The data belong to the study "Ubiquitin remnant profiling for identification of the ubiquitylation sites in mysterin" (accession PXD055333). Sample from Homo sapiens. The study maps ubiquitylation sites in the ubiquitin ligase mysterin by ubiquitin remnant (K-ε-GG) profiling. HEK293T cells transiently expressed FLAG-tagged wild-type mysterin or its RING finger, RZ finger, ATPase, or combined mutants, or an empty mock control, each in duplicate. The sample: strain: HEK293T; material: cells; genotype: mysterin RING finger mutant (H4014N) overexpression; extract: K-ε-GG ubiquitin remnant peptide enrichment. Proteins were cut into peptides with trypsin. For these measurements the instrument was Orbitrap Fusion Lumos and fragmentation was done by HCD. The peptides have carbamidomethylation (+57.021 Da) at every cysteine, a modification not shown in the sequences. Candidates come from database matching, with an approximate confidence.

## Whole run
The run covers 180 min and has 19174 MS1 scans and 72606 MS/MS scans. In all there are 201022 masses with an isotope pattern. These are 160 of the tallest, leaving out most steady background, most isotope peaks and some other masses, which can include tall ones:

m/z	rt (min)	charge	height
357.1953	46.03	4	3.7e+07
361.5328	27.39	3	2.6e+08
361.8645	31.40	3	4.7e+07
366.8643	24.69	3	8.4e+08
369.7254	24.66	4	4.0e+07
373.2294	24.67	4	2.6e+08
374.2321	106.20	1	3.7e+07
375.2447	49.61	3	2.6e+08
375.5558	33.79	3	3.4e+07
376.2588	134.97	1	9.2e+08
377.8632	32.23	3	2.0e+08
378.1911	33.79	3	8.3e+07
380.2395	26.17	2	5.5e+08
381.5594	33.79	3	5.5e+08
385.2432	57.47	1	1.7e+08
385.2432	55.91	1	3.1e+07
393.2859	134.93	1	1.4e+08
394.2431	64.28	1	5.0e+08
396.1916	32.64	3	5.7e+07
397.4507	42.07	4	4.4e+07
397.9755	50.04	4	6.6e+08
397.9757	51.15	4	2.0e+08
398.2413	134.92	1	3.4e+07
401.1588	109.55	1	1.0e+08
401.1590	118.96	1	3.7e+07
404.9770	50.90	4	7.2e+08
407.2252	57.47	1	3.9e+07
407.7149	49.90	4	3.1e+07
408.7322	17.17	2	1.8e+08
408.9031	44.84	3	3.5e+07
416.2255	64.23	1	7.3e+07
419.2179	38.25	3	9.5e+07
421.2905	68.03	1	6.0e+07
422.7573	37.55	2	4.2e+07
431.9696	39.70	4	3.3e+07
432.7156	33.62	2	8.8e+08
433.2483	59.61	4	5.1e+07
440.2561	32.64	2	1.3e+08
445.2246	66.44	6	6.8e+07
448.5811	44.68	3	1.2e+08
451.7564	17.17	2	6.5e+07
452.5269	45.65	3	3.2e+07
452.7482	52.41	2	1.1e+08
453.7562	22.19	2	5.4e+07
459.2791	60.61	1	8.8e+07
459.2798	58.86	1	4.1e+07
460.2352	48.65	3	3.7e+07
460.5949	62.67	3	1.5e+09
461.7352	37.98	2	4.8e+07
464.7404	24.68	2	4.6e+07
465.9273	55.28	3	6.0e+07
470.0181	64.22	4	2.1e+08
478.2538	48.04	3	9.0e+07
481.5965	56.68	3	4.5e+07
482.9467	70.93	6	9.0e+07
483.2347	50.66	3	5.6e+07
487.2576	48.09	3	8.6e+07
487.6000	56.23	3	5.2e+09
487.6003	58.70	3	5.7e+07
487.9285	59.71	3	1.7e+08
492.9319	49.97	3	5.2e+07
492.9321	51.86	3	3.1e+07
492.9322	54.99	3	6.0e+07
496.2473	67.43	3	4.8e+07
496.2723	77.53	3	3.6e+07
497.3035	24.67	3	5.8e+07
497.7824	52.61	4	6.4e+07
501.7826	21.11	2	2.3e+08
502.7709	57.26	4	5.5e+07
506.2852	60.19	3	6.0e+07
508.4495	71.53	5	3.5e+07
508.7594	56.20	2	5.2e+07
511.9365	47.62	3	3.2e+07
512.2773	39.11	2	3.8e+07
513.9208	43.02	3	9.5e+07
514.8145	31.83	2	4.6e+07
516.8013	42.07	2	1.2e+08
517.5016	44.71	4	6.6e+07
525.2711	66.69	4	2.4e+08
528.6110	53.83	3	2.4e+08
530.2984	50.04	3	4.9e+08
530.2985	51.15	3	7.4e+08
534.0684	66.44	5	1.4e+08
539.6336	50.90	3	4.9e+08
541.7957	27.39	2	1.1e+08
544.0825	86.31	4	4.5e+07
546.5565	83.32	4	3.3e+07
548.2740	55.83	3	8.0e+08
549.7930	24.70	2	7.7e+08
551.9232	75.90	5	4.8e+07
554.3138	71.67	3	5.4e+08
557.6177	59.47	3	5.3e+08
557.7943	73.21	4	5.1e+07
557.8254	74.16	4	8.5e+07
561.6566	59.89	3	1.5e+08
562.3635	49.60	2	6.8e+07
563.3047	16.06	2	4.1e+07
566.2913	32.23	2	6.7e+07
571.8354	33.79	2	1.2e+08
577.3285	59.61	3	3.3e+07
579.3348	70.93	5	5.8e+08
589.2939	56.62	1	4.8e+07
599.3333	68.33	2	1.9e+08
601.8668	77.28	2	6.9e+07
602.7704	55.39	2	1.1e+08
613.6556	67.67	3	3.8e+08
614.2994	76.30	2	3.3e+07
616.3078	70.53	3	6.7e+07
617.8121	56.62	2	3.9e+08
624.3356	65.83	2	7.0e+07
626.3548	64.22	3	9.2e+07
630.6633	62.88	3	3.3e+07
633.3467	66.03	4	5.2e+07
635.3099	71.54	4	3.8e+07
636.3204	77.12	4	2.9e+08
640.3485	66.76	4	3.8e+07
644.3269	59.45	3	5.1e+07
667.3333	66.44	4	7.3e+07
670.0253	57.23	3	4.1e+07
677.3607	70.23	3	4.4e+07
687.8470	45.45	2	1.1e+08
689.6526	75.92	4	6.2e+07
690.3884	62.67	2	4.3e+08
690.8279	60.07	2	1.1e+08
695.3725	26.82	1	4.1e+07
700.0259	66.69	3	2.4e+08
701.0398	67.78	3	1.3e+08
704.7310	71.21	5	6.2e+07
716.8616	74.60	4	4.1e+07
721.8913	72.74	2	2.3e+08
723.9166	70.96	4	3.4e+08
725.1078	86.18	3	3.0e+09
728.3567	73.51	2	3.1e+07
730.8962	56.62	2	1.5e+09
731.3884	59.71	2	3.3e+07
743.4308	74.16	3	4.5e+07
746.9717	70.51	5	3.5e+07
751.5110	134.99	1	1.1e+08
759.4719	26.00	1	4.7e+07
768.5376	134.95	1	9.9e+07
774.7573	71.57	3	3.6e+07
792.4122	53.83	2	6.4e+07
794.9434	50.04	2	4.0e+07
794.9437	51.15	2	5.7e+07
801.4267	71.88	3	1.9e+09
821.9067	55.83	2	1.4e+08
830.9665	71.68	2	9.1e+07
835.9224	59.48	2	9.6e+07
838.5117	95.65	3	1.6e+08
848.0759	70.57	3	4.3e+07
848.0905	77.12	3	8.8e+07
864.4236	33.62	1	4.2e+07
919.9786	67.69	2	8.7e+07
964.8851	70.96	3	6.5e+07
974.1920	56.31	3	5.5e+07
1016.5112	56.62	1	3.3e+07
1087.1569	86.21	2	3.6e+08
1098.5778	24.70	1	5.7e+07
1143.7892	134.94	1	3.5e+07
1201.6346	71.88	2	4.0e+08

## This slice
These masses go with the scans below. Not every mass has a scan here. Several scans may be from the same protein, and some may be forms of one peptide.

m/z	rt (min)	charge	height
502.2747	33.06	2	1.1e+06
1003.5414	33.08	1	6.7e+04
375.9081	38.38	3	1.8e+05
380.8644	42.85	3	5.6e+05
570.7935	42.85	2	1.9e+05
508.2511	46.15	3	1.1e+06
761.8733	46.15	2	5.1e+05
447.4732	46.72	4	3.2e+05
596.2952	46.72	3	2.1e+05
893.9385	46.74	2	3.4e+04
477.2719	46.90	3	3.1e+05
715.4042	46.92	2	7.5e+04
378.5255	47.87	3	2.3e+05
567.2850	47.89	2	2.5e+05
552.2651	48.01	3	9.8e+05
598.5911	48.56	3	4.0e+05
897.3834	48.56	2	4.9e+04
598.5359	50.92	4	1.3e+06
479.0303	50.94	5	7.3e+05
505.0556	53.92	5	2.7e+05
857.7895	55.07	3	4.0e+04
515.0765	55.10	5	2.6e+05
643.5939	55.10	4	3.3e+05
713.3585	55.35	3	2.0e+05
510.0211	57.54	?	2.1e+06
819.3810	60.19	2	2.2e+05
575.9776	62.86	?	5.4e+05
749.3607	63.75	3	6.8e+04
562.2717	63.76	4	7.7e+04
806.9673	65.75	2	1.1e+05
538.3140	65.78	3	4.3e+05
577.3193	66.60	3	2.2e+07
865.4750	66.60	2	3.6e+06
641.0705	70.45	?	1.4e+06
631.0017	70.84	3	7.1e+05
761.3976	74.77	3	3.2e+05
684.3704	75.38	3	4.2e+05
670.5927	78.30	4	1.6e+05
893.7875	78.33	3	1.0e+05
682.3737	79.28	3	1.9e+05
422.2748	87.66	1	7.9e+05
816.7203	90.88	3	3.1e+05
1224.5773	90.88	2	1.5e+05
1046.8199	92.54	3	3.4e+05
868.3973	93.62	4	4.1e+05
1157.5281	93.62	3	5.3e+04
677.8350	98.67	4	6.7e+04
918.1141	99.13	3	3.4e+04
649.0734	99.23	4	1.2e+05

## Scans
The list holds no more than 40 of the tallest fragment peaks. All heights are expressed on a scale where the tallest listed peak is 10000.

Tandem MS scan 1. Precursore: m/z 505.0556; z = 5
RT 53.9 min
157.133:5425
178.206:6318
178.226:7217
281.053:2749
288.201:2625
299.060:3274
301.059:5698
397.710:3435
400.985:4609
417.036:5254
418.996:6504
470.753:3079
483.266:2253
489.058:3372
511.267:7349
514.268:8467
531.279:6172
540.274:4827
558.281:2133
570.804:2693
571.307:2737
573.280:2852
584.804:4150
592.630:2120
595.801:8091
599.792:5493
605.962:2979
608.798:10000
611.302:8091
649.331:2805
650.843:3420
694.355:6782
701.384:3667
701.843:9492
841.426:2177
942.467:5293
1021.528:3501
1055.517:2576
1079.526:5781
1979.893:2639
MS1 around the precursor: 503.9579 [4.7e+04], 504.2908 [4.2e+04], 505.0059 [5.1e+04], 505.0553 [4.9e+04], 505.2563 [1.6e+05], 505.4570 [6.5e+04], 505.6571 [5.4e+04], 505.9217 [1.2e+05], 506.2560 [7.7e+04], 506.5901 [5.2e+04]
Best match: IKEIHDGLDFYYSSK[GG]QHAQK
Match probability: 0.80
Not ruled out: IKEIHDGLDFYYSSKQHAQK[GG], probability 0.05
The site of the modification is ambiguous.
Protein: 60S ribosomal export protein NMD3 (NMD3, Q96D46)
Interpreted peaks for the first candidate: 514.268 is y8²⁺ | 595.801 is y9²⁺ | 511.267 is b9²⁺ | 1079.526 is b17-H2O²⁺ | 584.804 is b10²⁺ | 1021.528 is b9 | 470.753 is y7²⁺ | 483.266 is y4

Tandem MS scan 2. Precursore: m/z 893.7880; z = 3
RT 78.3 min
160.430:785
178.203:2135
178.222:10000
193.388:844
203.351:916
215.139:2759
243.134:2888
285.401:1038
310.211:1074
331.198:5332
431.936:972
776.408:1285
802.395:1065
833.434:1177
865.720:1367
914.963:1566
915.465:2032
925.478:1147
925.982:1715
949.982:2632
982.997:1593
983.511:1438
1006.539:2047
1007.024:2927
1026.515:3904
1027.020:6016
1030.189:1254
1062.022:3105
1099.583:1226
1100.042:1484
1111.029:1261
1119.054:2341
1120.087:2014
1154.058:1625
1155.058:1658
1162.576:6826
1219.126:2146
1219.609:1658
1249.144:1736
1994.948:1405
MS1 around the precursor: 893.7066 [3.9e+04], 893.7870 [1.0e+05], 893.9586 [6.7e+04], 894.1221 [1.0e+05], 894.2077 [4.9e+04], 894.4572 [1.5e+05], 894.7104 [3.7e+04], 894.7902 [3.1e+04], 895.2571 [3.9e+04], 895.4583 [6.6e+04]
Best match: ELISNASDALDK[GG]IRYESLTDPSK
Match probability: 0.90
Protein: Heat shock protein HSP 90-beta (HSP90AB1, P08238) (or a close relative)
Interpreted peaks: 1162.576 is y20²⁺ | 1027.020 is y17²⁺ M+1 | 331.198 is y3 | 1026.515 is y17²⁺ | 1062.022 is y18²⁺ | 243.134 is b2 | 215.139 is a2 | 1119.054 is y19²⁺ | 1219.126 is y21²⁺ | 925.982 is y15²⁺ M+1 | 1154.058 is y20-NH3²⁺ | 982.997 is y16²⁺ | 833.434 is y13²⁺ | 925.478 is y15²⁺

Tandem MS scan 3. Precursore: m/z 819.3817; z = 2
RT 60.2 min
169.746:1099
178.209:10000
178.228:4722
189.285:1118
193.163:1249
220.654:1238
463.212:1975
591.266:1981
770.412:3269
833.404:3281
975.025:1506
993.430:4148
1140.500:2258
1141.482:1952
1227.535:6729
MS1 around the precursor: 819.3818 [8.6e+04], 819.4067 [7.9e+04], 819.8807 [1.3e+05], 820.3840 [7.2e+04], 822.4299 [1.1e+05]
Best match: [Gln->pyro-Glu]-QVSISFCK[GG]QCQR
Match probability: 0.99
Protein: 60S ribosomal export protein NMD3 (NMD3, Q96D46)
Interpreted peaks: 1227.535 is y8 | 993.430 is y6 | 833.404 is y5 | 1140.500 is y7 | 591.266 is y4 | 463.212 is y3

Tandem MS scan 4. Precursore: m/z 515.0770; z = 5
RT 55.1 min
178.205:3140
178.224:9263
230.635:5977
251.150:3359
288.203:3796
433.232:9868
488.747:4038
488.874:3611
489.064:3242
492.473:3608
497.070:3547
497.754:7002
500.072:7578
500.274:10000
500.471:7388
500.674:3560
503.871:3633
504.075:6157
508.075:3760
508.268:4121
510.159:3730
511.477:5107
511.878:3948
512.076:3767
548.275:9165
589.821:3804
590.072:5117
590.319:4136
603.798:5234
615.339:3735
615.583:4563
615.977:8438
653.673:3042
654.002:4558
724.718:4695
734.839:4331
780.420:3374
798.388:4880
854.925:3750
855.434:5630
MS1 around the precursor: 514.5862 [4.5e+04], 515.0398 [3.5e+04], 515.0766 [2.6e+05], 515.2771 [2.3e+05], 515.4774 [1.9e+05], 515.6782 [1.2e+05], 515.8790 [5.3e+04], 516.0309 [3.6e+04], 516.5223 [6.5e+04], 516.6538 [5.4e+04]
Best match: GTK[GG]VILHLKEDQTEYLEERR
Match probability: 0.90
Protein: Heat shock protein HSP 90-beta (HSP90AB1, P08238) (or a close relative)
Interpreted peaks: 500.274 is b4 | 433.232 is y6²⁺ | 548.275 is y8²⁺ | 615.977 is y14³⁺ | 497.754 is y7²⁺ | 230.635 is y3²⁺ | 603.798 is y9-NH3²⁺ | 511.477 is prec-H2O⁵⁺ | 798.388 is y12²⁺ | 654.002 is y15³⁺ M+1 | 488.747 is y7-H2O²⁺ | 854.925 is y13²⁺ | 780.420 is b13-H2O²⁺ | 653.673 is y15³⁺

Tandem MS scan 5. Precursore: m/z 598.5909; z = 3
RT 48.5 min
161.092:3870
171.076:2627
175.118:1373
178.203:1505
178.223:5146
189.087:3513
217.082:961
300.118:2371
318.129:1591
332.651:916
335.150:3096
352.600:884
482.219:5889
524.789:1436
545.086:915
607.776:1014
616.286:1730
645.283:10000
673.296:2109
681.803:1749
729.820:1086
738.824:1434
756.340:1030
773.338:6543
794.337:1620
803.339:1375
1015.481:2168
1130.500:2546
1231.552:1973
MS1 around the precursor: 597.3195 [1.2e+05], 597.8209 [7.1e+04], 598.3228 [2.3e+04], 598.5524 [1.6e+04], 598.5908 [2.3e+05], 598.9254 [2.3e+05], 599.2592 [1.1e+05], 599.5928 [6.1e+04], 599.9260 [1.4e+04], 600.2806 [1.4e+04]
Best match: TSEMNTDK[GG]QYFCR
Match probability: 0.99
Protein: 60S ribosomal export protein NMD3 (NMD3, Q96D46)
Interpreted peaks: 645.283 is y4 | 773.338 is y5 | 482.219 is y3 | 161.092 is a2 | 189.087 is b2 | 335.150 is y2 | 171.076 is b2-H2O | 1130.500 is y7 | 300.118 is b3-H2O | 1015.481 is y6 | 673.296 is y9²⁺ | 1231.552 is y8 | 616.286 is y8²⁺ | 794.337 is y11-H2O²⁺ | 318.129 is b3 | 738.824 is y10²⁺ | 803.339 is y11²⁺ | 175.118 is y1 | 729.820 is y10-H2O²⁺ | 607.776 is y8-NH3²⁺ | 217.082 is SE internal

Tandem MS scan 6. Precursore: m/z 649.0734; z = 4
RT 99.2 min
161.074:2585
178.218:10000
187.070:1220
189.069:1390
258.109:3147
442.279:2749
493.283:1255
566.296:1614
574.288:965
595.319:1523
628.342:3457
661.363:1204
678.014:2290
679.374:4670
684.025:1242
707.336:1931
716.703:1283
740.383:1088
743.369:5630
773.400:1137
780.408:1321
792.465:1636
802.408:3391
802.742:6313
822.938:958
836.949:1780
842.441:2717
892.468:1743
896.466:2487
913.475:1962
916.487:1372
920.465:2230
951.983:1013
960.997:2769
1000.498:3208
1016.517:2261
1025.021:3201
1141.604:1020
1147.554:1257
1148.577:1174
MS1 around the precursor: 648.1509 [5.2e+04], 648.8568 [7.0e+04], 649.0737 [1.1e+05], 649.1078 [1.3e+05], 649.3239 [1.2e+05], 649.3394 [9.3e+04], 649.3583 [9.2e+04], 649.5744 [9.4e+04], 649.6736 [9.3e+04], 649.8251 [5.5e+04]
Best match: GMGEAVQEFVDKEEKDAIEELVK
Match probability: 0.90
Protein: Double-strand break repair protein MRE11 (MRE11, P49959)
Interpreted peaks: 802.742 is y21³⁺ M+1 | 802.408 is y21³⁺ | 1025.021 is y17²⁺ | 258.109 is GEA internal | 960.997 is y16²⁺ | 161.074 is a2 | 896.466 is y15²⁺ | 1016.517 is y17-NH3²⁺ | 189.069 is b2 | 916.487 is y8 | 716.703 is y18³⁺ | 773.400 is y13²⁺ | 740.383 is y19³⁺ | 951.983 is y16-H2O²⁺ | 822.938 is y14²⁺

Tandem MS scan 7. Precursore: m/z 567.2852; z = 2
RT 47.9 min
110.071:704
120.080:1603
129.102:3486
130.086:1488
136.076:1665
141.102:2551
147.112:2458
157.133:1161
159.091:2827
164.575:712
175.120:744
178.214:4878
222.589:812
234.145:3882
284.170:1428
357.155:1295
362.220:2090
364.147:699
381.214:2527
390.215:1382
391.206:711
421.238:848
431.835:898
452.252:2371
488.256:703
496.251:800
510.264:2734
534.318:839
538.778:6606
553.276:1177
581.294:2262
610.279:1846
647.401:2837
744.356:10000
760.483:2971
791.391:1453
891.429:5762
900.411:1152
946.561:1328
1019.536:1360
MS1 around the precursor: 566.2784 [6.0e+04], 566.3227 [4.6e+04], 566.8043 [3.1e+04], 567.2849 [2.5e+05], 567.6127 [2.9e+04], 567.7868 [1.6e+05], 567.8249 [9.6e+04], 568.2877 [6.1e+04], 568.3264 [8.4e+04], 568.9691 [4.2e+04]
Best match: K[GG]FYEAFSK
Match probability: 0.99
Protein: Heat shock protein HSP 90-beta (HSP90AB1, P08238)
Interpreted peaks: 744.356 is y6 | 891.429 is y7 | 234.145 is y2 | 129.102 is y1-H2O | 381.214 is y3 | 147.112 is y1 | 452.252 is y4 | 581.294 is y5 | 362.220 is a2 | 136.076 is immonium Y | 120.080 is immonium F | 130.086 is y1-NH3 | 390.215 is b2 | 553.276 is b3 | 900.411 is b6

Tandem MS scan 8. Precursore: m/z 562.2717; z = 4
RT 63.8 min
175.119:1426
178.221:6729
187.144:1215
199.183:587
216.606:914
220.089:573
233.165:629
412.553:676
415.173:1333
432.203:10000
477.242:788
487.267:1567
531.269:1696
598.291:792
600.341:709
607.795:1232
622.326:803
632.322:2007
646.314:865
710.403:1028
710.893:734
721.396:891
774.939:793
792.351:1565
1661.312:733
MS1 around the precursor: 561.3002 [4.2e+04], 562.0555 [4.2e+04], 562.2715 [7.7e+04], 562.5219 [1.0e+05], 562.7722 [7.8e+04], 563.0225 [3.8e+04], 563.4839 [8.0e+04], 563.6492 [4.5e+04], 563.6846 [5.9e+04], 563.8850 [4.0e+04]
Best match: QHAQK[GG]MVEFLQCTVPCR
Match probability: 0.90
Protein: 60S ribosomal export protein NMD3 (NMD3, Q96D46)
Interpreted peaks: 432.203 is y3 | 632.322 is y5 | 531.269 is y4 | 792.351 is y6 | 175.119 is y1 | 415.173 is y3-NH3 | 216.606 is y3²⁺ | 598.291 is b9-H2O²⁺

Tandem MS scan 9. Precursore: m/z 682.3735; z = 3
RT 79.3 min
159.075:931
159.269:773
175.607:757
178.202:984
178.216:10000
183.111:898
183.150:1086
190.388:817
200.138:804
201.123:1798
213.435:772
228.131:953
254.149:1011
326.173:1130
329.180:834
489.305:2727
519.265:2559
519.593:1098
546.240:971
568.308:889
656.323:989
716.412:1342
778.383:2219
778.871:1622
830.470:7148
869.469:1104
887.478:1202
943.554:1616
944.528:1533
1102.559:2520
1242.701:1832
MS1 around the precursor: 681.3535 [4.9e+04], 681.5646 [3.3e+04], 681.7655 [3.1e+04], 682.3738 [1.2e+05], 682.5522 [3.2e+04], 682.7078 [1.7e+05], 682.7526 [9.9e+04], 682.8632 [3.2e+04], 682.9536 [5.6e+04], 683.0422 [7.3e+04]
Best match: TGIGMTK[GG]ADLINNLGTIAK
Match probability: 0.90
Protein: Heat shock protein HSP 90-beta (HSP90AB1, P08238) (or a close relative)
Interpreted peaks: 830.470 is y8 | 489.305 is y5 | 1102.559 is b10 | 1242.701 is y12 | 201.123 is y2-NH3 | 943.554 is y9 | 887.478 is y16²⁺ | 254.149 is b3-H2O | 228.131 is GIG internal | 159.075 is b2 | 329.180 is b4 | 200.138 is y2-H2O

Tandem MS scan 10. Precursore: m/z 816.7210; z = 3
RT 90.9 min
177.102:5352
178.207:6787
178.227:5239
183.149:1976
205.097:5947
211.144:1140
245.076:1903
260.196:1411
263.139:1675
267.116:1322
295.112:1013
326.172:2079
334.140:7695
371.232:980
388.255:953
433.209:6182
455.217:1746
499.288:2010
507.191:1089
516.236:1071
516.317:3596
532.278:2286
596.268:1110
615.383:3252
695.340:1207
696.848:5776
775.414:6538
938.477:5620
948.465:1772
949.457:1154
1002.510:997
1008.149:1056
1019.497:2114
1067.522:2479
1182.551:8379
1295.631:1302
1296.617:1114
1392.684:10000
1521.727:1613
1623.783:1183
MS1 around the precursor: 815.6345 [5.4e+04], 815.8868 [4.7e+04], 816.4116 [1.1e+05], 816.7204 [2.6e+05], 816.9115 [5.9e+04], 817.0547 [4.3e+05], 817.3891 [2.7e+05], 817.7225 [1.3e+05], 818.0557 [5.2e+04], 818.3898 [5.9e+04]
Best match: GFEVVYMTEPIDEYCVQQLK
Match probability: 0.99
Protein: Heat shock protein HSP 90-beta (HSP90AB1, P08238) (or a close relative)
Interpreted peaks: 1392.684 is y11 | 1182.551 is y9 | 334.140 is b3 | 775.414 is y6 | 433.209 is b4 | 205.097 is b2 | 696.848 is y11²⁺ | 938.477 is y7 | 177.102 is a2 | 516.317 is y4 | 615.383 is y5 | 1067.522 is y8 | 532.278 is b5 | 326.172 is PID internal | 499.288 is y4-NH3 | 183.149 is PI-CO internal | 245.076 is DE internal | 455.217 is EPID internal | 263.139 is VY internal | 1521.727 is y12 | 260.196 is y2 | 267.116 is YM-CO internal | 1295.631 is y10 | 695.340 is b6 | 211.144 is PI internal | 295.112 is YM internal | 371.232 is y3-NH3 | 388.255 is y3

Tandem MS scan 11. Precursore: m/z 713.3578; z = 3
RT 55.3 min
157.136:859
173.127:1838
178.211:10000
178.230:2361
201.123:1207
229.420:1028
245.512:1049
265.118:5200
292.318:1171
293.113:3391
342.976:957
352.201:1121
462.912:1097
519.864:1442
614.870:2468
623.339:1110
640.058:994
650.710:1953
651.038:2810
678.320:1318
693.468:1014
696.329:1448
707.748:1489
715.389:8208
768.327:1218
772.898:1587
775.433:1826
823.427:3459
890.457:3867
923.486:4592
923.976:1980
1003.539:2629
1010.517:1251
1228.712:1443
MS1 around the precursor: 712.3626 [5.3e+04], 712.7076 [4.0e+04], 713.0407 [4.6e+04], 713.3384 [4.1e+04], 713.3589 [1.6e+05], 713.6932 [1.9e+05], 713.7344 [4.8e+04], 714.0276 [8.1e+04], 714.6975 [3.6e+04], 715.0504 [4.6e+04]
Best match: YESLTDPSK[GG]LDSGKELK[GG]
Match probability: 0.40
Not ruled out: YESLTDPSK[GG]LDSGK[GG]ELK, probability 0.15
The site of the modification is ambiguous.
Protein: Heat shock protein HSP 90-beta (HSP90AB1, P08238) (or a close relative), if the peptide is right
Interpreted peaks for the first candidate: 715.389 is y11²⁺ | 265.118 is a2 | 923.486 is y15²⁺ | 890.457 is y7 | 823.427 is y13²⁺ | 293.113 is b2 | 1003.539 is y8 | 173.127 is SL-CO internal | 775.433 is y6 | 772.898 is y12²⁺ | 201.123 is SL internal | 623.339 is y9²⁺

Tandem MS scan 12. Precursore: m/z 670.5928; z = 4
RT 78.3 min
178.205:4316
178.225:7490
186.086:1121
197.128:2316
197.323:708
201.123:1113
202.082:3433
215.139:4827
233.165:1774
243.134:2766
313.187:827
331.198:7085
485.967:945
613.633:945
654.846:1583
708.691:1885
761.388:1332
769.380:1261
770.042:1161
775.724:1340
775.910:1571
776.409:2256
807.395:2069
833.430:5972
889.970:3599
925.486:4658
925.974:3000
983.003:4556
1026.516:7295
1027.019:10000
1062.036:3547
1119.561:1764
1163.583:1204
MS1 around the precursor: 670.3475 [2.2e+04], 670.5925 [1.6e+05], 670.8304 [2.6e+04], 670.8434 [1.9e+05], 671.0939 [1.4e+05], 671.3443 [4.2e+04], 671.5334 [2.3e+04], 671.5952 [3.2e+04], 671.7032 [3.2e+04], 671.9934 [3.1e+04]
Same neutral mass as scan 2, at another charge and at about the same time. The peaks in common include scan 2's b2, y3, y13²⁺, y15²⁺, y16²⁺, y17²⁺ and y18²⁺.
Best match: ELISNASDALDK[GG]IRYESLTDPSK
Match probability: 0.90
Protein: Heat shock protein HSP 90-beta (HSP90AB1, P08238) (or a close relative)
Interpreted peaks: 1027.019 is y17²⁺ M+1 | 1026.516 is y17²⁺ | 331.198 is y3 | 833.430 is y13²⁺ | 215.139 is a2 | 925.486 is y15²⁺ | 983.003 is y16²⁺ | 889.970 is y14²⁺ | 1062.036 is y18²⁺ | 202.082 is SN internal | 243.134 is b2 | 776.409 is y12²⁺ M+1 | 654.846 is y11²⁺ | 775.910 is y12²⁺ | 186.086 is NA internal | 201.123 is IS internal | 313.187 is y3-H2O

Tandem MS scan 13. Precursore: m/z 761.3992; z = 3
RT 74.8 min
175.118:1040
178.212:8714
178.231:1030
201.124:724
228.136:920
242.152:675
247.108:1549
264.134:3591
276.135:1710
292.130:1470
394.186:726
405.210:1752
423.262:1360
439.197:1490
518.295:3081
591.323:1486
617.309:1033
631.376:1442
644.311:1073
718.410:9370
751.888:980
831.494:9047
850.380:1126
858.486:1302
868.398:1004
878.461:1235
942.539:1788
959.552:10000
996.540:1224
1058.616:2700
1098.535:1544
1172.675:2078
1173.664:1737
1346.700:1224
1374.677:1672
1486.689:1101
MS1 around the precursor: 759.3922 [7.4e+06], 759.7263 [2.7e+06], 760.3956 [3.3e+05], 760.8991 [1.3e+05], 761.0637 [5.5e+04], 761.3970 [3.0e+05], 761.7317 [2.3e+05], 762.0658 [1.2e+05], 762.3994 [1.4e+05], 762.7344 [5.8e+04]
Best match: QYFQTAEK[GG]NVQLSLLTER
Match probability: 0.99
Protein: Double-strand break repair protein MRE11 (MRE11, P49959)
Interpreted peaks: 959.552 is y8 | 718.410 is y6 | 831.494 is y7 | 264.134 is a2 | 518.295 is y4 | 1058.616 is y9 | 1172.675 is y10 | 942.539 is y8-NH3 | 405.210 is y3 | 276.135 is FQ internal | 439.197 is b3 | 292.130 is b2 | 631.376 is y5 | 850.380 is b7-H2O | 175.118 is y1 | 868.398 is b7 | 228.136 is VQ internal | 201.124 is LS internal | 242.152 is QL internal

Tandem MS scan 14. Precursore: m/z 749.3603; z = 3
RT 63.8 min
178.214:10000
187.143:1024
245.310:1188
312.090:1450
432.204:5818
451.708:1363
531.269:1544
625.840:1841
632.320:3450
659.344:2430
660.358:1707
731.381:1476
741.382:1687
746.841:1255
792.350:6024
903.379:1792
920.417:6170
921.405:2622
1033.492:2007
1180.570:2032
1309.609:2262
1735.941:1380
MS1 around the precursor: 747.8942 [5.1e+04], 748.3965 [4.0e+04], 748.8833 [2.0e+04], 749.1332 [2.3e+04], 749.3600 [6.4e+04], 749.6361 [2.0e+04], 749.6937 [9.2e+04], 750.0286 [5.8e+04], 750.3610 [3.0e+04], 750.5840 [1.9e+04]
Same neutral mass as scan 8, in a different charge state and at about the same time. Recurring here: that scan's y3, y4, y5 and y6.
Best match: QHAQK[GG]MVEFLQCTVPCR
Match probability: 0.99
Protein: 60S ribosomal export protein NMD3 (NMD3, Q96D46)
Interpreted peaks: 920.417 is y7 | 792.350 is y6 | 432.204 is y3 | 632.320 is y5 | 1309.609 is y10 | 1180.570 is y9 | 1033.492 is y8 | 903.379 is y7-NH3 | 531.269 is y4 | 451.708 is y7-H2O²⁺

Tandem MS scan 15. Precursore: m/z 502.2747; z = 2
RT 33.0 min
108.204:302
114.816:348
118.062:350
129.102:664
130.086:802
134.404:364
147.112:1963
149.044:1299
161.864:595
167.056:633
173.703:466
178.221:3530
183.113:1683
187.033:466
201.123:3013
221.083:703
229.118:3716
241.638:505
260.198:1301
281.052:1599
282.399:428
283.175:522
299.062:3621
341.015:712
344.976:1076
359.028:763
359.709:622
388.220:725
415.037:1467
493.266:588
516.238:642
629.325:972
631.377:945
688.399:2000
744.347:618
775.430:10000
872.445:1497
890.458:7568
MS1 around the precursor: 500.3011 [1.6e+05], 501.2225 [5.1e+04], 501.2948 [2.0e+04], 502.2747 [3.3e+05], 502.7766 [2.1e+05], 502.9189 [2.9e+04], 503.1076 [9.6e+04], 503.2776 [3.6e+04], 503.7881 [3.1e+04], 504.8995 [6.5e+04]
Best match: LDSGK[GG]ELK
Match probability: 0.99
Protein: Heat shock protein HSP 90-beta (HSP90AB1, P08238) (or a close relative)
Interpreted peaks: 775.430 is y6 | 890.458 is y7 | 229.118 is b2 | 201.123 is a2 | 688.399 is y5 | 147.112 is y1 | 872.445 is y7-H2O | 260.198 is y2 | 631.377 is y4 | 130.086 is y1-NH3 | 388.220 is y6²⁺ | 129.102 is y1-H2O | 516.238 is SGK[GG]E internal | 744.347 is b6 | 493.266 is prec-H2O²⁺

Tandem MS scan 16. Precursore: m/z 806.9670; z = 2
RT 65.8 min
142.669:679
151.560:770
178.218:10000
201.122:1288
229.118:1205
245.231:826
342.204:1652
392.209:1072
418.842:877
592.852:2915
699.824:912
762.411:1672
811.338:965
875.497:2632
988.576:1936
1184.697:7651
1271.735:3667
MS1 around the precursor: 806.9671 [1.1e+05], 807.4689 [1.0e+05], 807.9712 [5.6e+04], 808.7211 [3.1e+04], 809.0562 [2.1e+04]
Best match: IDISPVLLQK[GG]GSTK
Match probability: 0.95
Protein: Double-strand break repair protein MRE11 (MRE11, P49959)
Interpreted peaks: 1184.697 is y10 | 1271.735 is y11 | 592.852 is y10²⁺ | 875.497 is y7 | 988.576 is y8 | 762.411 is y6 | 342.204 is b3 | 201.122 is a2 | 229.118 is b2 | 392.209 is y4

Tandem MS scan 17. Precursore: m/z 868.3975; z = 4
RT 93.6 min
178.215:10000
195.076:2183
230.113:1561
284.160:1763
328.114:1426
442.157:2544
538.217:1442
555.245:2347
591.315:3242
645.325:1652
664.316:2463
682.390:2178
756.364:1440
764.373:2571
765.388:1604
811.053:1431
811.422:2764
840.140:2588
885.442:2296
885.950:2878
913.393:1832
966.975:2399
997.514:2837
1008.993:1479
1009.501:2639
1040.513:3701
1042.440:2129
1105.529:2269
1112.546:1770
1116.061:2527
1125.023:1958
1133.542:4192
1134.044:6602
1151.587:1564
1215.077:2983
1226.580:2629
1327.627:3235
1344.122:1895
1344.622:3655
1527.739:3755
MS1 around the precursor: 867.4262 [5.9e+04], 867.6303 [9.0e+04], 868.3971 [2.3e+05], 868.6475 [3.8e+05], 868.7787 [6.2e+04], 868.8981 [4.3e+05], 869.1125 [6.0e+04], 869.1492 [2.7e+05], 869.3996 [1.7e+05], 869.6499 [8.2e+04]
Best match: NPDDITQEEYGEFYK[GG]SLTNDWEDHLAVK
Match probability: 0.99
Protein: Heat shock protein HSP 90-beta (HSP90AB1, P08238)
Interpreted peaks: 1134.044 is y18²⁺ M+1 | 1133.542 is y18²⁺ | 1527.739 is y13 | 1040.513 is y16²⁺ | 1344.622 is y21²⁺ M+1 | 1327.627 is y11 | 1215.077 is y19²⁺ | 885.950 is y14²⁺ M+1 | 997.514 is y8 | 811.422 is y7 | 1226.580 is y10 | 764.373 is y13²⁺ | 442.157 is b4 | 664.316 is y11²⁺ | 966.975 is y15²⁺ | 555.245 is b5 | 885.442 is y14²⁺ | 195.076 is b2-NH3 | 682.390 is y6 | 1042.440 is b9 | 1125.023 is y18-NH3²⁺ | 1344.122 is y21²⁺ | 913.393 is b8 | 1112.546 is y9 | 230.113 is TQ internal | 538.217 is b5-NH3 | 328.114 is PDD internal

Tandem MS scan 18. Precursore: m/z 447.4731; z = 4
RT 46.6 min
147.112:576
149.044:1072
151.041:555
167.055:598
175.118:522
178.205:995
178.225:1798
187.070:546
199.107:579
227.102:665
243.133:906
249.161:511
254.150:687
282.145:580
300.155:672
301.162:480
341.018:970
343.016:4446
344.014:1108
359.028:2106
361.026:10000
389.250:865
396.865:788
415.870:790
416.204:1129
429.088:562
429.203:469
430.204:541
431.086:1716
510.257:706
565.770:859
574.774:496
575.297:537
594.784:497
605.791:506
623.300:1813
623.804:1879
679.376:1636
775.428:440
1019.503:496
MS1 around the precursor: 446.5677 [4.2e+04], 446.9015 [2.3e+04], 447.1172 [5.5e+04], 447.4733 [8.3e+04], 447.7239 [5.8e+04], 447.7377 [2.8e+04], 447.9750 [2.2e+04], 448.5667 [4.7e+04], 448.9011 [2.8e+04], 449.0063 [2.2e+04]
Best match: EGLELPEDEEEKK[GG]K
Match probability: 0.90
Not ruled out: EGLELPEDEEEK[GG]KK, probability 0.05
The site of the modification is ambiguous.
Protein: Heat shock protein HSP 90-beta (HSP90AB1, P08238) (or a close relative)
Interpreted peaks for the first candidate: 623.804 is y9²⁺ M+1 | 623.300 is y9²⁺ | 416.204 is y9³⁺ M+1 | 389.250 is y2 | 565.770 is y8-H2O²⁺ | 415.870 is y9³⁺ | 510.257 is y7²⁺ | 300.155 is b3 | 282.145 is b3-H2O | 147.112 is y1 | 187.070 is b2 | 574.774 is y8²⁺ | 1019.503 is y7 | 429.203 is b4 | 775.428 is y5

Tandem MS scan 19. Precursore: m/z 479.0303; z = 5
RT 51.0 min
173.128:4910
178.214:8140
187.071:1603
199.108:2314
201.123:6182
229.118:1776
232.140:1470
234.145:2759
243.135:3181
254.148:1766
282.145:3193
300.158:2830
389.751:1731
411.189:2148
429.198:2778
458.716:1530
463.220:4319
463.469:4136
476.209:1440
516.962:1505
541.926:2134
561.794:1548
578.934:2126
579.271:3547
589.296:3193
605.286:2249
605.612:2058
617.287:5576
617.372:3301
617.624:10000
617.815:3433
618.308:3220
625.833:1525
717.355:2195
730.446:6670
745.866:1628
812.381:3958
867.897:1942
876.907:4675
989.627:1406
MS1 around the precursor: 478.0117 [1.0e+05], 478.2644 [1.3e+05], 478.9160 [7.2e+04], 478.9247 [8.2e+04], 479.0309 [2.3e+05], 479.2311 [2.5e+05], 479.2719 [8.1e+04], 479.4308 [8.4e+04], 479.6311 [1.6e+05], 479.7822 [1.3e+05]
Best match: EGLELPEDEEEK[GG]KKMEESK
Match probability: 0.35
Not ruled out: EGLELPEDEEEKK[GG]KMEESK, probability 0.30; EGLELPEDEEEKKK[GG]MEESK, probability 0.20
The site of the modification is ambiguous.
Protein: Heat shock protein HSP 90-beta (HSP90AB1, P08238) (or a close relative)
Interpreted peaks for the first candidate: 617.624 is y14³⁺ M+1 | 617.287 is y14³⁺ | 876.907 is y13²⁺ | 812.381 is y12²⁺ | 282.145 is b3-H2O | 300.158 is b3 | 429.198 is b4 | 234.145 is y2 | 411.189 is b4-H2O | 541.926 is y12³⁺ | 867.897 is y13-H2O²⁺ | 745.866 is y11-H2O²⁺ | 187.071 is b2 | 625.833 is y9²⁺

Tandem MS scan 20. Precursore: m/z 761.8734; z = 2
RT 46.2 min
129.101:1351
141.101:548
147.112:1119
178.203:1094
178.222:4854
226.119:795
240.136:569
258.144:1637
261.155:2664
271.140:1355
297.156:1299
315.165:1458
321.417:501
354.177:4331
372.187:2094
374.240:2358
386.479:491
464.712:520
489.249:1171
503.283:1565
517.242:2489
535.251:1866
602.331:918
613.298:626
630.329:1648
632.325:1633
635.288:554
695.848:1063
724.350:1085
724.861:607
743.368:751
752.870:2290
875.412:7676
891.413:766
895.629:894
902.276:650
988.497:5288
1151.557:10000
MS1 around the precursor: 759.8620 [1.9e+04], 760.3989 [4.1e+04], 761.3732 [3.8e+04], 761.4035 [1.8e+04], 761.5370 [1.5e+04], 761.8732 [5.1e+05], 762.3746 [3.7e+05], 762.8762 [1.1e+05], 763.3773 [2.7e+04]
Best match: EK[GG]YIDQEELNK
Match probability: 0.99
Protein: Heat shock protein HSP 90-beta (HSP90AB1, P08238) (or a close relative)
Interpreted peaks: 1151.557 is y9 | 875.412 is y7 | 988.497 is y8 | 354.177 is b2-H2O | 261.155 is y2 | 517.242 is b3-H2O | 374.240 is y3 | 752.870 is prec-H2O²⁺ | 372.187 is b2 | 535.251 is b3 | 630.329 is b4-H2O | 632.325 is y5 | 503.283 is y4 | 129.101 is y1-H2O | 147.112 is y1 | 891.413 is b6

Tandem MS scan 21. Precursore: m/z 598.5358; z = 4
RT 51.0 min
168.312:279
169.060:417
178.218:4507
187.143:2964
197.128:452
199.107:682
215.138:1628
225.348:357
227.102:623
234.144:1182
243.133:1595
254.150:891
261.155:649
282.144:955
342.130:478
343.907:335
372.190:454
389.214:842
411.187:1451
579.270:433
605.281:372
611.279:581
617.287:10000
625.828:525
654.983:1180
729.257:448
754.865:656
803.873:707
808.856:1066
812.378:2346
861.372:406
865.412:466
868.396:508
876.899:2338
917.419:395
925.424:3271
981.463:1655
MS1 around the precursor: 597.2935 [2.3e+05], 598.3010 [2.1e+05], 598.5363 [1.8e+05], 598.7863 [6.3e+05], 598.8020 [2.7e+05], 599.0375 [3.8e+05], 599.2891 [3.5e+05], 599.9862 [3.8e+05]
Compared with scan 18, the neutral mass is about 604.25 Da heavier. Moved by the same mass, divided by the ion's charge: scan 18's y7²⁺ to 812.378 (y12²⁺ here), y8²⁺ to 876.899 (y13²⁺ here), y9²⁺ to 925.424 (y14²⁺ here), y9³⁺ to 617.287 (y14³⁺ here).
Best match: EGLELPEDEEEKKK[GG]MEESK
Match probability: 0.65
Not ruled out: EGLELPEDEEEK[GG]KKMEESK, probability 0.10; EGLELPEDEEEKK[GG]KMEESK, probability 0.10
The site of the modification is ambiguous.
Protein: Heat shock protein HSP 90-beta (HSP90AB1, P08238) (or a close relative)
Interpreted peaks for the first candidate: 617.287 is y14³⁺ | 925.424 is y14²⁺ | 812.378 is y12²⁺ | 876.899 is y13²⁺ | 215.138 is LE-CO internal | 243.133 is LE internal | 411.187 is b4-H2O | 234.144 is y2 | 654.983 is y15³⁺ | 282.144 is b3-H2O | 803.873 is y12-NH3²⁺ | 199.107 is PE-CO internal | 754.865 is y11²⁺ | 227.102 is PE internal | 625.828 is y9²⁺ | 342.130 is PED internal | 865.412 is y6 | 729.257 is PEDEEE internal | 169.060 is b2-H2O

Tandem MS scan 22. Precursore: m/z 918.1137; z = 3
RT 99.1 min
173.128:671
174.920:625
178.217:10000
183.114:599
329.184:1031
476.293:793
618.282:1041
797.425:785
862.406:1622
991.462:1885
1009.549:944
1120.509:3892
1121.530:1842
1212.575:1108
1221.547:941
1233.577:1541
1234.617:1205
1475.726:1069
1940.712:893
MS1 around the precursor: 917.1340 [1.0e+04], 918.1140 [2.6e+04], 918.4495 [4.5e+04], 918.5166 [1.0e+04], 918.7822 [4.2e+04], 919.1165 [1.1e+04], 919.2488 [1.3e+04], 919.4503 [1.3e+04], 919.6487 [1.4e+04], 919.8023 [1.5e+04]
Best match: VTQAIQSFCLEK[GG]IEEMLENAER
Match probability: 0.90
Protein: Double-strand break repair protein MRE11 (MRE11, P49959)
Interpreted peaks: 1120.509 is y9 | 991.462 is y8 | 862.406 is y7 | 1233.577 is y10 | 1212.575 is y19²⁺ | 1475.726 is y11 | 618.282 is y5 | 329.184 is b3 | 173.128 is a2 | 183.114 is b2-H2O

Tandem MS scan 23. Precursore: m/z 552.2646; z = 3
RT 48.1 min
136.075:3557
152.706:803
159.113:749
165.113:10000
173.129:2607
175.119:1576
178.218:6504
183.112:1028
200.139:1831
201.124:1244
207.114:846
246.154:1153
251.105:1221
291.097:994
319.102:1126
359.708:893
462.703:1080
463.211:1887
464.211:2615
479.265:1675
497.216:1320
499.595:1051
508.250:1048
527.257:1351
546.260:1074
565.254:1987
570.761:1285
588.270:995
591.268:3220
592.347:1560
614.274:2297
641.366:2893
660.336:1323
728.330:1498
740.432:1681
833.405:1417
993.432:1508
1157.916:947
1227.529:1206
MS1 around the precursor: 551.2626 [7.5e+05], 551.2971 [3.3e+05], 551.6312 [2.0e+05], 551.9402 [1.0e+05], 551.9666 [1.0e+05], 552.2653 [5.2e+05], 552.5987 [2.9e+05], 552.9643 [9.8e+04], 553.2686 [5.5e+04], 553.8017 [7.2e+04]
Against scan 3, this peptide measures about 17.02 Da heavier. The peaks in common include that scan's y3, y4, y5, y6 and y8.
Best match: QVSISFCK[GG]QCQR
Match probability: 0.99
Protein: 60S ribosomal export protein NMD3 (NMD3, Q96D46)
Interpreted peaks: 591.268 is y4 | 614.274 is y8²⁺ | 463.211 is y3 | 200.139 is a2 | 175.119 is y1 | 993.432 is y6 | 833.405 is y5 | 497.216 is y6²⁺ | 570.761 is y7²⁺ | 1227.529 is y8 | 546.260 is prec-H2O³⁺ | 588.270 is b9-NH3²⁺

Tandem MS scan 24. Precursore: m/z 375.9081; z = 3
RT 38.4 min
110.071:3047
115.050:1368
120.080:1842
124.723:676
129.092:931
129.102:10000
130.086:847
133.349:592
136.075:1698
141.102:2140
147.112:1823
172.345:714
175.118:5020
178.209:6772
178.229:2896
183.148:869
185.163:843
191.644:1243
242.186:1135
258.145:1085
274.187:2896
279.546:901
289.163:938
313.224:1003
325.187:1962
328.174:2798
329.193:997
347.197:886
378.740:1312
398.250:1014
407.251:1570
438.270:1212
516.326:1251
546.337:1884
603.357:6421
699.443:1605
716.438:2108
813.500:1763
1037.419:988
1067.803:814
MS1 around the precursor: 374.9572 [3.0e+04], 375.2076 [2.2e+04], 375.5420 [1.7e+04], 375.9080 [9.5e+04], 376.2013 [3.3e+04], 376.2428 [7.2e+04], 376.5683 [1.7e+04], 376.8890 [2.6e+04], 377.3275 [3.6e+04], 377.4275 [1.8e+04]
Best match: IKAPLSK[GG]VR
Match probability: 0.99
Protein: 60S ribosomal export protein NMD3 (NMD3, Q96D46)
Interpreted peaks: 603.357 is y4 | 175.118 is y1 | 274.187 is y2 | 716.438 is y5 | 813.500 is y6 | 407.251 is y6²⁺ | 516.326 is y3 | 242.186 is b2 | 398.250 is y6-H2O²⁺ | 313.224 is b3

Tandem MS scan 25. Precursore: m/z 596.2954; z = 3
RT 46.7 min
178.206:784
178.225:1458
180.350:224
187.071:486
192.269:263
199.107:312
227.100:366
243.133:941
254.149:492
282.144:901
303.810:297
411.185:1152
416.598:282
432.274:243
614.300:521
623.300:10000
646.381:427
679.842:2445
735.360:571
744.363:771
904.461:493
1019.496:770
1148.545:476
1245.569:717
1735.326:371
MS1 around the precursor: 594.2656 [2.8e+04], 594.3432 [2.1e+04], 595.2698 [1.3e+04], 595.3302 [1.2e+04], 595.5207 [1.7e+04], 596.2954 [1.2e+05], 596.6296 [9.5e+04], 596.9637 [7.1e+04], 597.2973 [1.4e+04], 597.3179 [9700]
Same neutral mass as scan 18, in a different charge state and at about the same time. A modification may sit on another residue here, which would move the fragments between the two sites. Shared peaks include that scan's b2, y7 and y9²⁺.
Best match: EGLELPEDEEEK[GG]KK
Match probability: 0.50
Not ruled out: EGLELPEDEEEKK[GG]K, probability 0.45
The site of the modification is ambiguous.
Protein: Heat shock protein HSP 90-beta (HSP90AB1, P08238) (or a close relative)
Interpreted peaks for the first candidate: 623.300 is y9²⁺ | 679.842 is y10²⁺ | 411.185 is b4-H2O | 243.133 is LE internal | 282.144 is b3-H2O | 744.363 is y11²⁺ | 1019.496 is y7 | 735.360 is y11-H2O²⁺ | 614.300 is y9-H2O²⁺ | 187.071 is b2 | 1148.545 is y8 | 646.381 is y4 | 227.100 is PE internal | 199.107 is PE-CO internal

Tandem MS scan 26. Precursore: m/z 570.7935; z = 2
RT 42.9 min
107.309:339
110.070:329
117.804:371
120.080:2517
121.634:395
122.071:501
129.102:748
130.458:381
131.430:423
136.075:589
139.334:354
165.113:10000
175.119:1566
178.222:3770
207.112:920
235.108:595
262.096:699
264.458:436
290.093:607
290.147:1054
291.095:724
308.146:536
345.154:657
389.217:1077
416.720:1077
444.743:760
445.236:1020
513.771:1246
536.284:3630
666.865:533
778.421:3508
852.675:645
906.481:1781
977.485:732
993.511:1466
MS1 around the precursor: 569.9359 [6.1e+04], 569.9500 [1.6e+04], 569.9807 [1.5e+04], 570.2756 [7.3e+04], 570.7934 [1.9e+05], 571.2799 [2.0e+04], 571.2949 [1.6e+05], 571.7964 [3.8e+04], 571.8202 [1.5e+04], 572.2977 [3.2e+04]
Best match: FSQK[GG]FVDR
Match probability: 0.99
Protein: Double-strand break repair protein MRE11 (MRE11, P49959)
Interpreted peaks: 536.284 is y4 | 778.421 is y5 | 120.080 is immonium F | 906.481 is y6 | 175.119 is y1 | 993.511 is y7 | 389.217 is y3 | 290.147 is y2 | 207.112 is a2 | 444.743 is y6-H2O²⁺ | 345.154 is b3-H2O | 235.108 is b2

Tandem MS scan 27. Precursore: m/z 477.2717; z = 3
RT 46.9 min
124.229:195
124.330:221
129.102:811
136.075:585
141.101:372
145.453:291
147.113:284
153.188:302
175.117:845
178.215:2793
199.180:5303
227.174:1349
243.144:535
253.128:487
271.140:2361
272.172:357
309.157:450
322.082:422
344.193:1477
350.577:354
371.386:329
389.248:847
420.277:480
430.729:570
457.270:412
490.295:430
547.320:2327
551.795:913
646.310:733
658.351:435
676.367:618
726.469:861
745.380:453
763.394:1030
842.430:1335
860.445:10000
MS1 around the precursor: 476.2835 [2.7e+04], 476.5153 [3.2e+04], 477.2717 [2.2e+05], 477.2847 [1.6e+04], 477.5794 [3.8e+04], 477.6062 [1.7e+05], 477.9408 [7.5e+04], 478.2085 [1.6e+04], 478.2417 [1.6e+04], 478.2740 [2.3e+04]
Best match: LITK[GG]PSEGTTLR
Match probability: 0.99
Protein: Double-strand break repair protein MRE11 (MRE11, P49959)
Interpreted peaks: 860.445 is y8 | 199.180 is a2 | 547.320 is y5 | 344.193 is TK[GG] internal | 227.174 is b2 | 842.430 is y8-H2O | 763.394 is y7 | 551.795 is y9²⁺ | 389.248 is y3 | 175.117 is y1 | 676.367 is y6 | 430.729 is y8²⁺ | 745.380 is y7-H2O | 658.351 is y6-H2O | 490.295 is y4

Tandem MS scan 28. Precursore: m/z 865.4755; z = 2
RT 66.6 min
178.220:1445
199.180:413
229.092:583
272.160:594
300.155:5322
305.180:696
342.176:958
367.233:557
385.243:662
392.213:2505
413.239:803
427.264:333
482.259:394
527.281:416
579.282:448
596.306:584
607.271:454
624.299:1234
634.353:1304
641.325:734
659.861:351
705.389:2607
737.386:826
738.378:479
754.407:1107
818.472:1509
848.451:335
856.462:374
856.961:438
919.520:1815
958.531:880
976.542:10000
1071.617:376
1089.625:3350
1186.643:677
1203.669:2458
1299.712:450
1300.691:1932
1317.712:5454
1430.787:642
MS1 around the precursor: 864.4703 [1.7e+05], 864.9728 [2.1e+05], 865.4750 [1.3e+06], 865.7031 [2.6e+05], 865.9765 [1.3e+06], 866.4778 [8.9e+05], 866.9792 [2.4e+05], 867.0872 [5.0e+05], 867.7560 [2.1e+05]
Best match: ADLINNLGTIAK[GG]SGTK
Match probability: 0.99
Protein: Heat shock protein HSP 90-beta (HSP90AB1, P08238) (or a close relative)
Interpreted peaks: 976.542 is y9 | 1317.712 is y12 | 300.155 is b3 | 1089.625 is y10 | 705.389 is y6 | 392.213 is y4 | 1203.669 is y11 | 1300.691 is y12-NH3 | 919.520 is y8 | 818.472 is y7 | 634.353 is y5 | 624.299 is b6-NH3 | 754.407 is b7 | 342.176 is INN internal | 958.531 is y9-H2O | 737.386 is b7-NH3 | 413.239 is b4 | 641.325 is b6 | 305.180 is y3 | 1186.643 is y11-NH3 | 385.243 is a4 | 1430.787 is y13 | 272.160 is a3 | 229.092 is NN internal | 856.961 is prec-NH3²⁺ | 527.281 is b5 | 1071.617 is y10-H2O | 856.462 is prec-H2O²⁺ | 427.264 is IAK[GG] internal

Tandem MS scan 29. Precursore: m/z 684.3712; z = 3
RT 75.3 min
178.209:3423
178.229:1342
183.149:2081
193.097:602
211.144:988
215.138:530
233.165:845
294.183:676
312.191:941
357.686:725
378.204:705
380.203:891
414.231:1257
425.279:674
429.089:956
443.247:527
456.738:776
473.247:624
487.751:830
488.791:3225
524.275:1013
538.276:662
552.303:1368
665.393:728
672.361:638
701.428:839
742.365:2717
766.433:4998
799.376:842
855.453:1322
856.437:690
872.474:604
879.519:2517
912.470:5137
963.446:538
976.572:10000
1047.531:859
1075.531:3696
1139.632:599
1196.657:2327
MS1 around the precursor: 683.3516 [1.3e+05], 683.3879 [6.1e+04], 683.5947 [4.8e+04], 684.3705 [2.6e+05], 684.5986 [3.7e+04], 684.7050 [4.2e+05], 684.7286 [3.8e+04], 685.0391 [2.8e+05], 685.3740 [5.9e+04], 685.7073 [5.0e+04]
Best match: K[GG]HSQFIGYPITLYLEK
Match probability: 0.50
Not ruled out: K[GG]HSQFLGYPITLYLEK, probability 0.50
Mass alone cannot separate the I and L versions.
Protein: Heat shock protein HSP 90-beta (HSP90AB1, P08238) (or a close relative)
Interpreted peaks for the first candidate: 976.572 is y8 | 912.470 is b7 | 766.433 is y6 | 1075.531 is b8 | 488.791 is y8²⁺ | 742.365 is b5 | 879.519 is y7 | 1196.657 is y10 | 183.149 is PI-CO internal | 552.303 is y4 | 855.453 is b6 | 211.144 is PI internal | 312.191 is PIT internal | 380.203 is b2 | 1047.531 is a8 | 701.428 is PITLYL internal | 456.738 is b7²⁺ | 665.393 is y5 | 378.204 is TLY internal | 294.183 is PIT-H2O internal | 425.279 is PITL internal | 538.276 is b8²⁺ | 1139.632 is y9 | 215.138 is IT internal

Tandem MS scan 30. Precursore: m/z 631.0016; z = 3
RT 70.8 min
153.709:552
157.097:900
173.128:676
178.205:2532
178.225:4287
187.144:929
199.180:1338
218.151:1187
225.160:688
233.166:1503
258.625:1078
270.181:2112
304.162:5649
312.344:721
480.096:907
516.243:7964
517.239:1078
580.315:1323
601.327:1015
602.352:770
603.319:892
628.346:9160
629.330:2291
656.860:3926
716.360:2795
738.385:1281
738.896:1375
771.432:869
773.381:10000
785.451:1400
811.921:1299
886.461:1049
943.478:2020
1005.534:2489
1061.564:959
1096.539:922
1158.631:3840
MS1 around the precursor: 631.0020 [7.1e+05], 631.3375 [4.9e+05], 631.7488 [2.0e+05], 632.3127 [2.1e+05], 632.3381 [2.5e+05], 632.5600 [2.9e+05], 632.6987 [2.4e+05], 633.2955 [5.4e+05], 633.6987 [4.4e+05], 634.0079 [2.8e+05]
Best match: GSTK[GG]IALYGLGSIPDER
Match probability: 0.99
Protein: Double-strand break repair protein MRE11 (MRE11, P49959)
Interpreted peaks: 773.381 is y7 | 516.243 is y4 | 304.162 is y2 | 1158.631 is b11-NH3 | 716.360 is y6 | 1005.534 is b9 | 629.330 is y5 | 943.478 is y9 | 785.451 is b7 | 258.625 is y4²⁺ | 886.461 is y8 | 601.327 is b5

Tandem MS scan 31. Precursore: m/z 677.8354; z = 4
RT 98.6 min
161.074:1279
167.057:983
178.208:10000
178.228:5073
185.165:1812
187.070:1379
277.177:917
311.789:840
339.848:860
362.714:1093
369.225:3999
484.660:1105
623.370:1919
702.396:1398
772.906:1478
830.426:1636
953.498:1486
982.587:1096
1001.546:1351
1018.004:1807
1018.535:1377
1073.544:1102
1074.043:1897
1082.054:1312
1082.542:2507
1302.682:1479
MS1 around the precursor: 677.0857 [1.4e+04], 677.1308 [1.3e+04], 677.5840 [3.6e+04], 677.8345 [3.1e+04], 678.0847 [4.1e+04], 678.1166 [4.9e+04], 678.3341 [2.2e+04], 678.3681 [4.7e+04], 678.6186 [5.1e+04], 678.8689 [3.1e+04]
Best match: GMGEAVQEFVDK[GG]EEKDAIEELVK as its M+1 isotope
Match probability: 0.75
Not ruled out: GMGEAVQEFVDKEEKDAIEELVK[GG] as its M+1 isotope, probability 0.10; GMGEAVQEFVDKEEK[GG]DAIEELVK as its M+1 isotope, probability 0.05
The site of the modification is ambiguous.
Protein: Double-strand break repair protein MRE11 (MRE11, P49959)
Interpreted peaks for the first candidate: 1074.043 is y17-NH3²⁺ M+1 | 1018.004 is y16²⁺ | 830.426 is y13²⁺ | 953.498 is y15²⁺ | 1302.682 is y11 | 772.906 is y12²⁺ | 1082.054 is y17²⁺ | 161.074 is a2 | 1073.544 is y17-NH3²⁺

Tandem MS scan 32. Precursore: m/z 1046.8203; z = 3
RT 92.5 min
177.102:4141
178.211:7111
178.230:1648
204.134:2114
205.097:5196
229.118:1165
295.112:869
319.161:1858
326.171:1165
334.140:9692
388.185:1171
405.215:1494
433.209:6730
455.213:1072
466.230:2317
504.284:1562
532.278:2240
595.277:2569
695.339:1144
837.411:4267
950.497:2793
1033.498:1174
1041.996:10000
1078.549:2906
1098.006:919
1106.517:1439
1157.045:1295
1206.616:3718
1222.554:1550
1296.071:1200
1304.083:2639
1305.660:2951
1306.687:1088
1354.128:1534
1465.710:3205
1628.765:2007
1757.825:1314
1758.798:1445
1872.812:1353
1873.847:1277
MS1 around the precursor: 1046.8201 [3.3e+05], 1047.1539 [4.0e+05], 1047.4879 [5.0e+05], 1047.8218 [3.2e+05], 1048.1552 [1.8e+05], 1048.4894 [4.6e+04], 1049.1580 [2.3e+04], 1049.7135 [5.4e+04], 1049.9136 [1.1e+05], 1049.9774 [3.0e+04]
Against scan 10, this peptide measures about 690.30 Da heavier. Recurring here: that scan's b2, b3, b4, b5 and b6. Moved by the same mass: scan 10's y2 to 950.497 (y7 here), y3 to 1078.549 (y8 here), y4 to 1206.616 (y9 here), y5 to 1305.660 (y10 here), y6 to 1465.710 (y11 here).
Best match: GFEVVYMTEPIDEYCVQQLK[GG]EFDGK
Match probability: 0.99
Protein: Heat shock protein HSP 90-beta (HSP90AB1, P08238) (or a close relative)
Interpreted peaks: 1041.996 is y16²⁺ | 334.140 is b3 | 433.209 is b4 | 205.097 is b2 | 837.411 is y6 | 177.102 is a2 | 1206.616 is y9 | 1465.710 is y11 | 1305.660 is y10 | 1078.549 is y8 | 950.497 is y7 | 1304.083 is y20²⁺ | 595.277 is y5 | 466.230 is y4 | 532.278 is b5 | 204.134 is y2 | 1628.765 is y12 | 319.161 is y3 | 504.284 is a5 | 1222.554 is y19²⁺ | 405.215 is a4 | 1106.517 is y17²⁺ | 1757.825 is y13 | 1157.045 is y18²⁺ | 1033.498 is y16-NH3²⁺ | 326.171 is PID internal | 229.118 is EV internal | 695.339 is b6 | 455.213 is EPID internal | 1098.006 is y17-NH3²⁺ | 295.112 is YM internal

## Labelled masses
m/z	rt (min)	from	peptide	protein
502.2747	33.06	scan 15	LDSGK[GG]ELK	HSP90AB1 (or a close relative)
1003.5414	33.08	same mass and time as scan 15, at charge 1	LDSGK[GG]ELK	HSP90AB1 (or a close relative)
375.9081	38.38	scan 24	IKAPLSK[GG]VR	NMD3
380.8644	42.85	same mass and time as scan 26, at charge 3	FSQK[GG]FVDR	MRE11
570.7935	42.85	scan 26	FSQK[GG]FVDR	MRE11
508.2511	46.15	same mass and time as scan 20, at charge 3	EK[GG]YIDQEELNK	HSP90AB1 (or a close relative)
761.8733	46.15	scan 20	EK[GG]YIDQEELNK	HSP90AB1 (or a close relative)
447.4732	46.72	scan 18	EGLELPEDEEEKK[GG]K (site uncertain)	HSP90AB1 (or a close relative)
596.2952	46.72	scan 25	EGLELPEDEEEK[GG]KK (site uncertain)	HSP90AB1 (or a close relative)
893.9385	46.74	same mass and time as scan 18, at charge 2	EGLELPEDEEEKK[GG]K (site uncertain)	HSP90AB1 (or a close relative)
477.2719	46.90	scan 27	LITK[GG]PSEGTTLR	MRE11
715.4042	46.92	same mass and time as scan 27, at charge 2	LITK[GG]PSEGTTLR	MRE11
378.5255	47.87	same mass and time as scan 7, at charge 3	K[GG]FYEAFSK	HSP90AB1
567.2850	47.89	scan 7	K[GG]FYEAFSK	HSP90AB1
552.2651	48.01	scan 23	QVSISFCK[GG]QCQR	NMD3
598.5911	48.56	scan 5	TSEMNTDK[GG]QYFCR	NMD3
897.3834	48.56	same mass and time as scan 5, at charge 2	TSEMNTDK[GG]QYFCR	NMD3
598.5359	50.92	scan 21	EGLELPEDEEEKKK[GG]MEESK (site uncertain)	HSP90AB1 (or a close relative)
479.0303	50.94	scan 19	EGLELPEDEEEK[GG]KKMEESK (site uncertain)	HSP90AB1 (or a close relative)
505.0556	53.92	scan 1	IKEIHDGLDFYYSSK[GG]QHAQK (site uncertain)	NMD3
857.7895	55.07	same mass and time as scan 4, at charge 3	GTK[GG]VILHLKEDQTEYLEERR	HSP90AB1 (or a close relative)
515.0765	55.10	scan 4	GTK[GG]VILHLKEDQTEYLEERR	HSP90AB1 (or a close relative)
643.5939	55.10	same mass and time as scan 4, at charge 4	GTK[GG]VILHLKEDQTEYLEERR	HSP90AB1 (or a close relative)
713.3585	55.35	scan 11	YESLTDPSK[GG]LDSGKELK[GG] (only a guess)	HSP90AB1 (or a close relative), if the peptide is right
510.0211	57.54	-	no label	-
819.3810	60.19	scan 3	[Gln->pyro-Glu]-QVSISFCK[GG]QCQR	NMD3
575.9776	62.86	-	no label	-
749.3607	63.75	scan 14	QHAQK[GG]MVEFLQCTVPCR	NMD3
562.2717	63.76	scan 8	QHAQK[GG]MVEFLQCTVPCR	NMD3
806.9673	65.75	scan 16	IDISPVLLQK[GG]GSTK	MRE11
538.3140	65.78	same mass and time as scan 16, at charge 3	IDISPVLLQK[GG]GSTK	MRE11
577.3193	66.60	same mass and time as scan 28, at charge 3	ADLINNLGTIAK[GG]SGTK	HSP90AB1 (or a close relative)
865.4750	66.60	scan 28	ADLINNLGTIAK[GG]SGTK	HSP90AB1 (or a close relative)
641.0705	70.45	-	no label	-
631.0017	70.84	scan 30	GSTK[GG]IALYGLGSIPDER	MRE11
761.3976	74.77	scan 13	QYFQTAEK[GG]NVQLSLLTER	MRE11
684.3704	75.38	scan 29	K[GG]HSQFIGYPITLYLEK (I or L uncertain)	HSP90AB1 (or a close relative)
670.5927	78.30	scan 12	ELISNASDALDK[GG]IRYESLTDPSK	HSP90AB1 (or a close relative)
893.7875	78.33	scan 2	ELISNASDALDK[GG]IRYESLTDPSK	HSP90AB1 (or a close relative)
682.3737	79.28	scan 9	TGIGMTK[GG]ADLINNLGTIAK	HSP90AB1 (or a close relative)
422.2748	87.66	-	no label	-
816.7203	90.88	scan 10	GFEVVYMTEPIDEYCVQQLK	HSP90AB1 (or a close relative)
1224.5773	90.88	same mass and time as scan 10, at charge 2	GFEVVYMTEPIDEYCVQQLK	HSP90AB1 (or a close relative)
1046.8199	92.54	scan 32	GFEVVYMTEPIDEYCVQQLK[GG]EFDGK	HSP90AB1 (or a close relative)
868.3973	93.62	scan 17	NPDDITQEEYGEFYK[GG]SLTNDWEDHLAVK	HSP90AB1
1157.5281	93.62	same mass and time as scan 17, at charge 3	NPDDITQEEYGEFYK[GG]SLTNDWEDHLAVK	HSP90AB1
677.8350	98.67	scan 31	GMGEAVQEFVDK[GG]EEKDAIEELVK as its M+1 isotope (site uncertain)	MRE11
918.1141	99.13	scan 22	VTQAIQSFCLEK[GG]IEEMLENAER	MRE11
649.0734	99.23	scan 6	GMGEAVQEFVDKEEKDAIEELVK	MRE11

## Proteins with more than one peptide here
- Scans 1, 3, 5, 8, 14, 23 and 24: 5 peptides of 60S ribosomal export protein NMD3 (NMD3, Q96D46). These scans cover residues 49-60, 86-94, 188-219 and 350-362 of its 503 residues.
- Scans 2, 4, 7, 9, 10, 12, 15, 17, 18, 19, 20, 21, 25, 28, 29 and 32: 13 peptides of Heat shock protein HSP 90-beta (HSP90AB1, P08238). These scans cover residues 42-72, 89-111, 178-197, 204-219, 274-284, 292-319, 428-435, 507-531 and 539-557 of its 724 residues. 11 of the peptides could also come from a close relative. Scan 11 may belong here too.
- Scans 6, 13, 16, 22, 26, 27, 30 and 31: 7 peptides of Double-strand break repair protein MRE11 (MRE11, P49959). These scans cover residues 162-188, 328-349, 381-388, 417-428 and 435-475 of its 708 residues.